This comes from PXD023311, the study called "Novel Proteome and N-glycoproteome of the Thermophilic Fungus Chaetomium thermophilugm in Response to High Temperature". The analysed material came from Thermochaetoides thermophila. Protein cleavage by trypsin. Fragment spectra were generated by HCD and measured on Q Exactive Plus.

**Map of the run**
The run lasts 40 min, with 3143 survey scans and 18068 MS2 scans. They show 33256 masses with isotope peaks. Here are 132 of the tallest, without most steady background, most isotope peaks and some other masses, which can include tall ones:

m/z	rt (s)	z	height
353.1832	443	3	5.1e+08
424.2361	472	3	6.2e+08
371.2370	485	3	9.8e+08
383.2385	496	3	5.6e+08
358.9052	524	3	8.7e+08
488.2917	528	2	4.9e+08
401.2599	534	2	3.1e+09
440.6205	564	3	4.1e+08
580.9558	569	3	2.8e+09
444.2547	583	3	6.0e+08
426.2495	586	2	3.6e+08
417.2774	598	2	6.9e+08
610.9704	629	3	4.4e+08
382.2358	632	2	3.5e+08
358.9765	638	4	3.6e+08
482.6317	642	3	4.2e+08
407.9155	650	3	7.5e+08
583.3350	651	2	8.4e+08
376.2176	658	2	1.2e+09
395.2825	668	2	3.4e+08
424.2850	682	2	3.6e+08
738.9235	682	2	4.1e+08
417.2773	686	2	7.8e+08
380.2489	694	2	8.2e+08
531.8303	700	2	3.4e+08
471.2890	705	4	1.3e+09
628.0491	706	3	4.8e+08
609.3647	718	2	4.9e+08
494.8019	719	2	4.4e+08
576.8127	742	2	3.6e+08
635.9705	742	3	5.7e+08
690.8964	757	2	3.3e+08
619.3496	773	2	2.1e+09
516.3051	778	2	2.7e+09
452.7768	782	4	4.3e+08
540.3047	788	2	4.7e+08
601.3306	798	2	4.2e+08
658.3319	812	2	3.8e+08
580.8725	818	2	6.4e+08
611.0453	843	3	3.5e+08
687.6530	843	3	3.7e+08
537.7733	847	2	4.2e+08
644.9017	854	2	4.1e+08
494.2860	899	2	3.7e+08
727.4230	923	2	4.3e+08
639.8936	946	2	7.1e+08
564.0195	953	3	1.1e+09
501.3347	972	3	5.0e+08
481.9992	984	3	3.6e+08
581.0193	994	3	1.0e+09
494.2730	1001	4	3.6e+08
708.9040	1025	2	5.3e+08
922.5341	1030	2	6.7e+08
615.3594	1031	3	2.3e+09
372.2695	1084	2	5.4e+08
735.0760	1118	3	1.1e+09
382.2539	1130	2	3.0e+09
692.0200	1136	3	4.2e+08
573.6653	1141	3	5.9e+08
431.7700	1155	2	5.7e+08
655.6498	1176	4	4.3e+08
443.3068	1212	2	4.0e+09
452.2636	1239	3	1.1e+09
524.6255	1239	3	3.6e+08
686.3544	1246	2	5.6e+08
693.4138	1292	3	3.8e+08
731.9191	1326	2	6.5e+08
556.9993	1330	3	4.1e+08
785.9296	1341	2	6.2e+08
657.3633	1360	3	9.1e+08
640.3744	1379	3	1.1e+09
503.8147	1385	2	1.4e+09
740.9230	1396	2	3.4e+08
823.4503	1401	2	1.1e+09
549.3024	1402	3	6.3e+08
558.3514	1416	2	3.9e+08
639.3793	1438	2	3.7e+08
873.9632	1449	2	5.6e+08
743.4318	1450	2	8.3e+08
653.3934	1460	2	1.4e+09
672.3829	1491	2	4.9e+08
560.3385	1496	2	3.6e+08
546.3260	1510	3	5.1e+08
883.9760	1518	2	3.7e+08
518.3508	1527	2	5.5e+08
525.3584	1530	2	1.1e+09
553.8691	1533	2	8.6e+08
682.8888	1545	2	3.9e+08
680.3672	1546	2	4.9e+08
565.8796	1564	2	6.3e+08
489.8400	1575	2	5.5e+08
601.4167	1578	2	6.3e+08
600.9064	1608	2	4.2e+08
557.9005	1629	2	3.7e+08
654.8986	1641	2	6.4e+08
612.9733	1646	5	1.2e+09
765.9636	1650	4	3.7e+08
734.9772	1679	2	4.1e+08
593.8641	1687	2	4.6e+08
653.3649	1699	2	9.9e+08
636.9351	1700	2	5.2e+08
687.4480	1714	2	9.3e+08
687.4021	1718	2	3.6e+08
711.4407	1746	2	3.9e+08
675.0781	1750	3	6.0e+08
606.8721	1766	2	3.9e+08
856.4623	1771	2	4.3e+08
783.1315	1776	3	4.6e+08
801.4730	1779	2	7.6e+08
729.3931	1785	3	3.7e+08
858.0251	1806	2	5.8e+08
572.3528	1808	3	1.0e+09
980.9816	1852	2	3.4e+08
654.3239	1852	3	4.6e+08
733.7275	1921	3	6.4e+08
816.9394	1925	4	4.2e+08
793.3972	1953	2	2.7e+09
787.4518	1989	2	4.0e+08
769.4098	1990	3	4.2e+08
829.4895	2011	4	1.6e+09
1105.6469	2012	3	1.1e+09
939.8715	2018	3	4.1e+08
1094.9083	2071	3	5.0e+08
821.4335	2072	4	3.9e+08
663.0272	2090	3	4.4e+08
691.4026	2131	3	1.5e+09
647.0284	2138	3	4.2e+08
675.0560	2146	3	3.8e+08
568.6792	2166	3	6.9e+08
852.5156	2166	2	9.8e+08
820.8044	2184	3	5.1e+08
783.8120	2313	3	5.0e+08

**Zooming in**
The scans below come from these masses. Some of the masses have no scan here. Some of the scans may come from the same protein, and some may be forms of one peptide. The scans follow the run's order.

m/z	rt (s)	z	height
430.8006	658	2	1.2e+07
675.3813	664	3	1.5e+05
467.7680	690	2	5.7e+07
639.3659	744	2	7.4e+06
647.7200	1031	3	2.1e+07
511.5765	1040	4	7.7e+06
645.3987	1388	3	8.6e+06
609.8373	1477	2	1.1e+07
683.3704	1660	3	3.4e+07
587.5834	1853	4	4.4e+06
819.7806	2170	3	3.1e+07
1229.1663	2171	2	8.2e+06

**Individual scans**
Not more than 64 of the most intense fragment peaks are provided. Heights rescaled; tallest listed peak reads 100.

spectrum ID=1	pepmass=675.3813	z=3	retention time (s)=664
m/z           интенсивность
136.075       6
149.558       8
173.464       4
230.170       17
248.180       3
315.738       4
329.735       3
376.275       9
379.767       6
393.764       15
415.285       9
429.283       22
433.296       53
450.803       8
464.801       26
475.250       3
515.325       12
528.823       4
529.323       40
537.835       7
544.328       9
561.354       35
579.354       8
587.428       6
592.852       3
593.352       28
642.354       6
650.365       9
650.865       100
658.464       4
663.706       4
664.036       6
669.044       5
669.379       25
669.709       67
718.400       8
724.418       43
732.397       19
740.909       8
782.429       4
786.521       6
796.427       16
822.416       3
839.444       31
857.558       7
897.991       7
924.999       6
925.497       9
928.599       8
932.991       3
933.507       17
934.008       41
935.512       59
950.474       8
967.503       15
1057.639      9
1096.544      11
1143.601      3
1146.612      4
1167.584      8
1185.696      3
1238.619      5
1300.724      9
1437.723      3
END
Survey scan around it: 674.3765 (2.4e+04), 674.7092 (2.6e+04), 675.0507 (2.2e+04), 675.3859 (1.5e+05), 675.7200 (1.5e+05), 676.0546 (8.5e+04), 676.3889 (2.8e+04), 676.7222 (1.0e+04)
Top hit: (tmt)-K(tmt)AQAAEQDYQGK(tmt)
Estimated confidence: secure, 99%
Source protein: Putative GTPase-activating protein (CTHT_0014700, G0S1T0, Chaetomium thermophilum)
Ion assignments:
376.275	y1
433.296	y2
561.354	y3
724.418	y4
839.444	y5
967.503	y6
1096.544	y7
1167.584	y8
1238.619	y9
1437.723	y11
587.428	b1
658.464	b2
329.735	b2^2
786.521	b3
393.764	b3^2
857.558	b4
429.283	b4^2
928.599	b5
464.801	b5^2
1057.639	b6
529.323	b6^2
1185.696	b7
593.352	b7^2
1300.724	b8
650.865	b8^2
732.397	b9^2
796.427	b10^2
415.285	y2-H2O
544.328	y3-NH3
822.416	y5-NH3
950.474	y6-NH3
475.250	y6-H2O^2
642.354	b8-NH3^2
669.379	parent-H2O^3
669.709	parent-NH3^3
136.075	immonium Y
230.170	intact tag

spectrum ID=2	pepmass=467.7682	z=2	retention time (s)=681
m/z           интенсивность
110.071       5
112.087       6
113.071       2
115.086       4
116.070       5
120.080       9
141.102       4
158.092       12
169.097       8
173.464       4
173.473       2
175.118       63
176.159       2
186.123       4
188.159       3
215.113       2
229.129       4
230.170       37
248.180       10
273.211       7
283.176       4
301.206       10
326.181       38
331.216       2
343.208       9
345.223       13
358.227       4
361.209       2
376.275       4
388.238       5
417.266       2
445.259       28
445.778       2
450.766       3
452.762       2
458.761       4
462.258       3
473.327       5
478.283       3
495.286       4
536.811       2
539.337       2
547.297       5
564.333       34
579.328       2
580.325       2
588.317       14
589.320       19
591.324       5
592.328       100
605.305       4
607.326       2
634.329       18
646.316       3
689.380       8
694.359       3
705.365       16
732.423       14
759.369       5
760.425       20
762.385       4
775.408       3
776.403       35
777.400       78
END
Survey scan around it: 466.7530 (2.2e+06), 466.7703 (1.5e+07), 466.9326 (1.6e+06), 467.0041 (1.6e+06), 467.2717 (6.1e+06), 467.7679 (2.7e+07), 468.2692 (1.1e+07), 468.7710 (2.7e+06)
Top hit: (tmt)-ASGFPAR
Estimated confidence: secure, 99%
Source protein: Guanylate kinase (CTHT_0035690, G0S705, Chaetomium thermophilum)
Ion assignments:
175.118	y1
343.208	y3
547.297	y5
634.329	y6
301.206	b1
388.238	b2
445.259	b3
592.328	b4
689.380	b5
158.092	y1-NH3
229.129	y2-NH3
326.181	y3-NH3
273.211	a1
417.266	a3
564.333	a4
458.761	parent-H2O^2
141.102	PA-CO internal
169.097	PA internal
112.087	immonium R-NH3
120.080	immonium F
230.170	intact tag

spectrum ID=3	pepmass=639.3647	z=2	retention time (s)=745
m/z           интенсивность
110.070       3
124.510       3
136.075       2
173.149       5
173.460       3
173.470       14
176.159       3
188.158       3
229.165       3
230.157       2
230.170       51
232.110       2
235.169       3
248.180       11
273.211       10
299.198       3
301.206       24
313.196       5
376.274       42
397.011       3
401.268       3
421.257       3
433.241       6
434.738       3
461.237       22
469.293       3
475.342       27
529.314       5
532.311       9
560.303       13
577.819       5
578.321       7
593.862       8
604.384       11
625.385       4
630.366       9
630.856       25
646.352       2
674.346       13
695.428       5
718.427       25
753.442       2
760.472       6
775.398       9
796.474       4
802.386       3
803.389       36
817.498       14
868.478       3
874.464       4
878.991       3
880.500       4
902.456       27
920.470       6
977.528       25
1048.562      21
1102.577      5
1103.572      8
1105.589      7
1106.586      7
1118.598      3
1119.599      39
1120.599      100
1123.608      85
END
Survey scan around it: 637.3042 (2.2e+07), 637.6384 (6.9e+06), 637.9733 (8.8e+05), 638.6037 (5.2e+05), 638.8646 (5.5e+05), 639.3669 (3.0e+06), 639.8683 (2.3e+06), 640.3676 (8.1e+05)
Top hit: (tmt)-AC(cam)VNEVK(tmt)
Estimated confidence: secure, 99%
Source protein: WD40 repeat-containing protein (CTHT_0010010, G0S0H2, Chaetomium thermophilum)
Ion assignments:
376.274	y1
475.342	y2
604.384	y3
718.427	y4
817.498	y5
977.528	y6
301.206	b1
461.237	b2
560.303	b3
674.346	b4
803.389	b5
902.456	b6
273.211	a1
433.241	a2
532.311	a3
646.352	a4
775.398	a5
874.464	a6
630.366	parent-H2O^2
630.856	parent-NH3^2
230.170	intact tag

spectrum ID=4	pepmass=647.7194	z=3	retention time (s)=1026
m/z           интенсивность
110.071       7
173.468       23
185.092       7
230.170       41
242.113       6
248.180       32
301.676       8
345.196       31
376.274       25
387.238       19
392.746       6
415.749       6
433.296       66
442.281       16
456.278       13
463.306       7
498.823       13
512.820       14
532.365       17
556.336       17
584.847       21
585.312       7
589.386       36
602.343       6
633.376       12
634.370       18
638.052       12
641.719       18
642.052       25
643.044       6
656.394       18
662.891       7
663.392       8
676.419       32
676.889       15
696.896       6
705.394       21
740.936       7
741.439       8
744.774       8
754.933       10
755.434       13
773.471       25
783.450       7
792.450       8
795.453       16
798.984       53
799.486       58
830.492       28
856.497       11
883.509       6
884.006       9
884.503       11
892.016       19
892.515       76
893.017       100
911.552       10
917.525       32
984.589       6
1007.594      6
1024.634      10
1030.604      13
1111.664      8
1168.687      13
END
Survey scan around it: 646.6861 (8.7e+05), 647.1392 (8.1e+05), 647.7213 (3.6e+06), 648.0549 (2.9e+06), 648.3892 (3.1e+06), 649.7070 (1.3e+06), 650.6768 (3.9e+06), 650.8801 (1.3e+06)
Top hit: (tmt)-DTRPIVISGPSGVGK(tmt)
Estimated confidence: secure, 99%
Source protein: Guanylate kinase (CTHT_0035690, G0S705, Chaetomium thermophilum)
Ion assignments:
376.274	y1
433.296	y2
532.365	y3
589.386	y4
676.419	y5
773.471	y6
387.238	y6^2
830.492	y7
415.749	y7^2
917.525	y8
1030.604	y9
798.984	y14^2
345.196	b1
602.343	b3
301.676	b3^2
911.552	b6
456.278	b6^2
1024.634	b7
512.820	b7^2
1111.664	b8
556.336	b8^2
1168.687	b9
584.847	b9^2
633.376	b10^2
676.889	b11^2
705.394	b12^2
754.933	b13^2
783.450	b14^2
585.312	b3-NH3
795.453	b5-NH3
641.719	parent-H2O^3
642.052	parent-NH3^3
185.092	PS internal
242.113	SGP internal
230.170	intact tag
755.434	b13^2+i
799.486	y14^2+i

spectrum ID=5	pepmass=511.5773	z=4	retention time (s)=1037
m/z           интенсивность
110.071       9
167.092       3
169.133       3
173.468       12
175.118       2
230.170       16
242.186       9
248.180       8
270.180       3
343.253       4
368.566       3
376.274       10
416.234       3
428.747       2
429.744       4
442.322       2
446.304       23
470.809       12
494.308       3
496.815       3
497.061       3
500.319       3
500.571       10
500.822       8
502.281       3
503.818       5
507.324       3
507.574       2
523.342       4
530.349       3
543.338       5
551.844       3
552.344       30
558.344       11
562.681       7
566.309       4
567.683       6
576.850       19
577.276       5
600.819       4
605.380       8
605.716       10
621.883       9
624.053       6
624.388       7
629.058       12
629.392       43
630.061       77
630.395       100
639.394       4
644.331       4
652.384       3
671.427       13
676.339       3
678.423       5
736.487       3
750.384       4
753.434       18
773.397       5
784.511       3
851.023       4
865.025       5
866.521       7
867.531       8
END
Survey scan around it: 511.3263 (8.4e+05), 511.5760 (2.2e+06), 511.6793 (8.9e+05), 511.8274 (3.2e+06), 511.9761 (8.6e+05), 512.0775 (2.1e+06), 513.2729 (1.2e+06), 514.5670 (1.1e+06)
Top hit: (tmt)-INTLIRPDGTK(tmt)K(tmt)
Estimated confidence: secure, 99%
Source protein: 60S ribosomal protein L25-like protein (CTHT_0023650, G0S507, Chaetomium thermophilum)
Ion assignments:
376.274	y1
446.304	y4^2
503.818	y5^2
552.344	y6^2
368.566	y6^3
630.395	y7^2
851.023	y11^2
567.683	y11^3
343.253	b1
558.344	b3
671.427	b4
784.511	b5
470.809	b6^2
576.850	b8^2
543.338	y6-H2O^2
621.883	y7-NH3^2
678.423	y8-NH3^2
530.349	a3
507.324	parent-NH3^4
230.170	intact tag
507.574	parent-NH3^4+i

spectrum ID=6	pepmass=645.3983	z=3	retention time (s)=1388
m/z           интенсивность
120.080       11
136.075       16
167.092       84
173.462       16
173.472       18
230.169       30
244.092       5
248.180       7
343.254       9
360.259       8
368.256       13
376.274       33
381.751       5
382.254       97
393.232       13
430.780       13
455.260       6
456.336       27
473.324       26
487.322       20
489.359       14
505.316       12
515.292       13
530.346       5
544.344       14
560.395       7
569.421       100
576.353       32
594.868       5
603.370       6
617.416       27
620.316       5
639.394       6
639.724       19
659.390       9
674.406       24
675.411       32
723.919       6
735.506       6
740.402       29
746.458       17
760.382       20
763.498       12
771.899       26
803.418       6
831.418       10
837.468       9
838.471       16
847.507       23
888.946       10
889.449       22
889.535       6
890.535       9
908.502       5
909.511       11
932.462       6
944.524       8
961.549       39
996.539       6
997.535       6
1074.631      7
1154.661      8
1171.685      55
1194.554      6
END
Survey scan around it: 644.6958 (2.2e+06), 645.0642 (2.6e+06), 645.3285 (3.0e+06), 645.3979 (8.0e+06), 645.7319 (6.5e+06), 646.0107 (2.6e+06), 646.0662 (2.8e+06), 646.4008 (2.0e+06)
Top hit: (tmt)-IIIH(cam)PLNTEGALK(tmt)
Estimated confidence: probable, 90%
Source protein: 60S ribosomal protein L25-like protein (CTHT_0023650, G0S507, Chaetomium thermophilum)
Ion assignments:
376.274	y1
489.359	y2
560.395	y3
617.416	y4
746.458	y5
847.507	y6
961.549	y7
1074.631	y8
1171.685	y9
343.254	b1
456.336	b2
569.421	b3
763.498	b4
382.254	b4^2
430.780	b5^2
487.322	b6^2
544.344	b7^2
594.868	b8^2
659.390	b9^2
944.524	y7-NH3
1154.661	y9-NH3
735.506	a4
639.394	parent-H2O^3
639.724	parent-NH3^3
230.169	intact tag

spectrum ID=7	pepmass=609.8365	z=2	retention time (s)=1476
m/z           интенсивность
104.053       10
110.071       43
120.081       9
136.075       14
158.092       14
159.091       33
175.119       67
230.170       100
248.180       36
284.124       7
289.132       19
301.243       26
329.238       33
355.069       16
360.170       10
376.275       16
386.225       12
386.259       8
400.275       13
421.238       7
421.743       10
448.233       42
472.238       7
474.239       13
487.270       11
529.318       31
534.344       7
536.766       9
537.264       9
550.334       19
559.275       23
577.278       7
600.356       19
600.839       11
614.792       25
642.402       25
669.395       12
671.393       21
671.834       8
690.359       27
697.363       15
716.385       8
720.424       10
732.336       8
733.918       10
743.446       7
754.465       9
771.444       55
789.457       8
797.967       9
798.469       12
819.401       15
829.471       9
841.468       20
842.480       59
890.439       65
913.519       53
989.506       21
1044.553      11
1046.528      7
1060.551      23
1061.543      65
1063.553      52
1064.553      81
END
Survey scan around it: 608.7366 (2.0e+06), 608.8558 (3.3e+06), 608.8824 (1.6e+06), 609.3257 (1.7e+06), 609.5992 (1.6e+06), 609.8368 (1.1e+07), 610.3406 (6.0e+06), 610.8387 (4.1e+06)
Top hit: (tmt)-VAELEAAMR
Estimated confidence: secure, 99%
Source protein: Putative GTPase-activating protein (CTHT_0014700, G0S1T0, Chaetomium thermophilum)
Ion assignments:
175.119	y1
448.233	y4
577.278	y5
690.359	y6
819.401	y7
890.439	y8
329.238	b1
400.275	b2
529.318	b3
642.402	b4
771.444	b5
842.480	b6
913.519	b7
1044.553	b8
158.092	y1-NH3
289.132	y2-NH3
360.170	y3-NH3
301.243	a1
743.446	a5
600.839	parent-H2O^2
104.053	immonium M
230.170	intact tag

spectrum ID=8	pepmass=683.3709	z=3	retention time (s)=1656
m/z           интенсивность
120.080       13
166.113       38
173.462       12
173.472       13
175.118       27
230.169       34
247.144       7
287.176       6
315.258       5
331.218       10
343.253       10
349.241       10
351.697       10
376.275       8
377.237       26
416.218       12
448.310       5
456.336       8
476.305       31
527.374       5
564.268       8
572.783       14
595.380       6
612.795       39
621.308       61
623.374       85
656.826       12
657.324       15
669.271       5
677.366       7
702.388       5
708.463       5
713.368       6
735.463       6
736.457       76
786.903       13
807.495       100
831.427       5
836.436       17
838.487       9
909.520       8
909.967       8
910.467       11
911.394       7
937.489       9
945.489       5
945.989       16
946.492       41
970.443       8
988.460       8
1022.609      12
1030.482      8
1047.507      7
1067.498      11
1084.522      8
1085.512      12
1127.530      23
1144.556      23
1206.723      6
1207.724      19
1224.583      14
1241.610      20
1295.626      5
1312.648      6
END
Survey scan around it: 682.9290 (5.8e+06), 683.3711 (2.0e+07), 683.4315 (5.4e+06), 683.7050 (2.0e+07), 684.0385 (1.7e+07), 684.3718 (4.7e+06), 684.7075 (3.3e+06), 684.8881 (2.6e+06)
Top hit: (tmt)-FVFIAPPSEEELERR
Estimated confidence: secure, 99%
Source protein: Guanylate kinase (CTHT_0035690, G0S705, Chaetomium thermophilum)
Ion assignments:
175.118	y1
331.218	y2
166.113	y2^2
287.176	y4^2
702.388	y5
351.697	y5^2
831.427	y6
416.218	y6^2
1047.507	y8
1144.556	y9
572.783	y9^2
1241.610	y10
621.308	y10^2
1312.648	y11
656.826	y11^2
713.368	y12^2
786.903	y13^2
836.436	y14^2
377.237	b1
476.305	b2
623.374	b3
736.457	b4
807.495	b5
937.489	b14^2
1030.482	y8-NH3
1127.530	y9-NH3
564.268	y9-NH3^2
1224.583	y10-NH3
612.795	y10-NH3^2
1295.626	y11-NH3
349.241	a1
448.310	a2
595.380	a3
708.463	a4
677.366	parent-H2O^3
247.144	VF internal
669.271	PPSEEE internal
120.080	immonium F
230.169	intact tag
657.324	y11^2+i
Likely also present: (tmt)-LLAGYIEK(tmt)/2 at m/z 682.93, with y1 376.275, b2 456.336, b3 527.374, y5 838.487, y6 909.520, y7 1022.609

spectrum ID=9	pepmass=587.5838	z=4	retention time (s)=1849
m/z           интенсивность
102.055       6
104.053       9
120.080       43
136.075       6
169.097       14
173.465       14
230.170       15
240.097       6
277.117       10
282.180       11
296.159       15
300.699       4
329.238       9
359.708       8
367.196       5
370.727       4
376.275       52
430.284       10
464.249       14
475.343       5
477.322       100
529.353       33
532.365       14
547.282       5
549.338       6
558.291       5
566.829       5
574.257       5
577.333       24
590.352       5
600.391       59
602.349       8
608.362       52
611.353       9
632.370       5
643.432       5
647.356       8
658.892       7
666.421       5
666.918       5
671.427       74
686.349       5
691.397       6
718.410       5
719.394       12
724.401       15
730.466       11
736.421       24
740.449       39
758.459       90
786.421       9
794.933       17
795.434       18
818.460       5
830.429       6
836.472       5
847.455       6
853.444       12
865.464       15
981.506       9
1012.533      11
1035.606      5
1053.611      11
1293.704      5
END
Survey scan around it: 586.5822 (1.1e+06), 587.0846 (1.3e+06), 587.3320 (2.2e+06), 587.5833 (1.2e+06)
Top hit: unassigned

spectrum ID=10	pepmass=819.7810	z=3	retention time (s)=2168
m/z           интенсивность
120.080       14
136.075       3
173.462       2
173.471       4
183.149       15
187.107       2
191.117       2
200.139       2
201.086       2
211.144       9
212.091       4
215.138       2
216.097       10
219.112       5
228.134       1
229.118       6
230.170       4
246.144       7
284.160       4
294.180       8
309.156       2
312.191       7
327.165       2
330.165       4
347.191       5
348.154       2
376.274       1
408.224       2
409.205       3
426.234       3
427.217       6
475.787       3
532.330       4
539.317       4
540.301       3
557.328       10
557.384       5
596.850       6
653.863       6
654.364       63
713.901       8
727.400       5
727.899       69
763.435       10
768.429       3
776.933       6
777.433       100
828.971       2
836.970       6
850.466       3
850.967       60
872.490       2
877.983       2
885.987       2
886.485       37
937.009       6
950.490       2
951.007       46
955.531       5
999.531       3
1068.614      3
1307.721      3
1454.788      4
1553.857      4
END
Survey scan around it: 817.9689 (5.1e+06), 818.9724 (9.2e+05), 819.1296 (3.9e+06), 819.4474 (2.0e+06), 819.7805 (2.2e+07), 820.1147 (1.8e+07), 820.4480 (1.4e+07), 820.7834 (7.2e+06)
Top hit: (tmt)-AYK(tmt)ELEDFVFAEPLTNL
Estimated confidence: secure, 99%
Source protein: Guanylate kinase (CTHT_0035690, G0S705, Chaetomium thermophilum)
Ion assignments:
246.144	y2
347.191	y3
557.328	y5
475.787	b4^2
532.330	b5^2
596.850	b6^2
1307.721	b7
654.364	b7^2
1454.788	b8
727.899	b8^2
1553.857	b9
777.433	b9^2
850.967	b10^2
886.485	b11^2
951.007	b12^2
999.531	b13^2
228.134	y2-H2O
229.118	y2-NH3
330.165	y3-NH3
539.317	y5-H2O
540.301	y5-NH3
768.429	b9-H2O^2
183.149	PL-CO internal
191.117	FA-CO internal
201.086	AE internal
211.144	PL internal
215.138	LT internal
216.097	TN internal
219.112	FA internal
294.180	PLT-H2O internal
312.191	PLT internal
348.154	FAE internal
426.234	PLTN internal
120.080	immonium F
136.075	immonium Y
230.170	intact tag

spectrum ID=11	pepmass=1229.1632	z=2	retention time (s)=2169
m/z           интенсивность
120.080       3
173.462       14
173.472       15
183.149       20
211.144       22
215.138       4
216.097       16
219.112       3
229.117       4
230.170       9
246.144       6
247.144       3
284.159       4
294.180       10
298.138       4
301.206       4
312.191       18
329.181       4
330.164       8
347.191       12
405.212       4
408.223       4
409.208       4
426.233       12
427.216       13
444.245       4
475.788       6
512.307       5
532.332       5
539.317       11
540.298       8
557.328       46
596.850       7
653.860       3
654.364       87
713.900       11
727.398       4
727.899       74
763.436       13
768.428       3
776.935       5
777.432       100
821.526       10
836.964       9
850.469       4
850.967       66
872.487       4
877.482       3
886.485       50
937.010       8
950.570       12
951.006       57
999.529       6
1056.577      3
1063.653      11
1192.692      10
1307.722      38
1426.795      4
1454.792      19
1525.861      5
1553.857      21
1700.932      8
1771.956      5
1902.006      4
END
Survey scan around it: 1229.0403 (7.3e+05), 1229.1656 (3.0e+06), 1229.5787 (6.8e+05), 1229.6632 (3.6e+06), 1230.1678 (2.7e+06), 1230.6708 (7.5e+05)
Same neutral mass as scan 10, in a different charge state and at about the same time. Shared peaks include that scan's b9^2, b10^2, b11^2, b12^2, b13^2, y2, y3 and y5.
Top hit: (tmt)-AYK(tmt)ELEDFVFAEPLTNL
Estimated confidence: secure, 99%
Source protein: Guanylate kinase (CTHT_0035690, G0S705, Chaetomium thermophilum)
Ion assignments:
246.144	y2
347.191	y3
557.328	y5
301.206	b1
821.526	b3
950.570	b4
1063.653	b5
1192.692	b6
1307.722	b7
1454.792	b8
727.899	b8^2
1553.857	b9
777.432	b9^2
1700.932	b10
850.967	b10^2
1771.956	b11
886.485	b11^2
951.006	b12^2
999.529	b13^2
229.117	y2-NH3
329.181	y3-H2O
330.164	y3-NH3
539.317	y5-H2O
540.298	y5-NH3
768.428	b9-H2O^2
877.482	b11-H2O^2
1426.795	a8
1525.861	a9
183.149	PL-CO internal
211.144	PL internal
215.138	LT internal
216.097	TN internal
219.112	FA internal
247.144	FV internal
294.180	PLT-H2O internal
298.138	AEP internal
312.191	PLT internal
426.233	PLTN internal
120.080	immonium F
230.170	intact tag

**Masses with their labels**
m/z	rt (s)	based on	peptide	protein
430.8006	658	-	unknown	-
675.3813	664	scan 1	(tmt)-K(tmt)AQAAEQDYQGK(tmt)	Putative GTPase-activating protein (G0S1T0)
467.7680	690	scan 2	(tmt)-ASGFPAR	Guanylate kinase (G0S705)
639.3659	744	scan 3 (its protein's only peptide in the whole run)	(tmt)-AC(cam)VNEVK(tmt)	WD40 repeat-containing protein (G0S0H2) (rests on one peptide)
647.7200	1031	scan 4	(tmt)-DTRPIVISGPSGVGK(tmt)	Guanylate kinase (G0S705)
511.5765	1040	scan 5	(tmt)-INTLIRPDGTK(tmt)K(tmt)	60S ribosomal protein L25-like protein (G0S507)
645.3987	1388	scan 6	(tmt)-IIIH(cam)PLNTEGALK(tmt)	60S ribosomal protein L25-like protein (G0S507)
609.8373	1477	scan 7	(tmt)-VAELEAAMR	Putative GTPase-activating protein (G0S1T0)
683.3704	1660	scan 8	(tmt)-FVFIAPPSEEELERR	Guanylate kinase (G0S705)
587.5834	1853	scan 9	unknown	-
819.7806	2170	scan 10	(tmt)-AYK(tmt)ELEDFVFAEPLTNL	Guanylate kinase (G0S705)
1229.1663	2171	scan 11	(tmt)-AYK(tmt)ELEDFVFAEPLTNL	Guanylate kinase (G0S705)

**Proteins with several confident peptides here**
- Scans 1 and 7: 2 peptides of Putative GTPase-activating protein (CTHT_0014700, G0S1T0, Chaetomium thermophilum). These scans cover residues 163-171 and 219-230 of its 710 residues.
- Scans 2, 4, 8, 10 and 11: 4 peptides of Guanylate kinase (CTHT_0035690, G0S705, Chaetomium thermophilum). These scans cover residues 7-21, 116-137 and 181-197 of its 197 residues.
- Scans 5 and 6: 2 peptides of 60S ribosomal protein L25-like protein (CTHT_0023650, G0S507, Chaetomium thermophilum). These scans cover residues 75-87 and 123-134 of its 156 residues.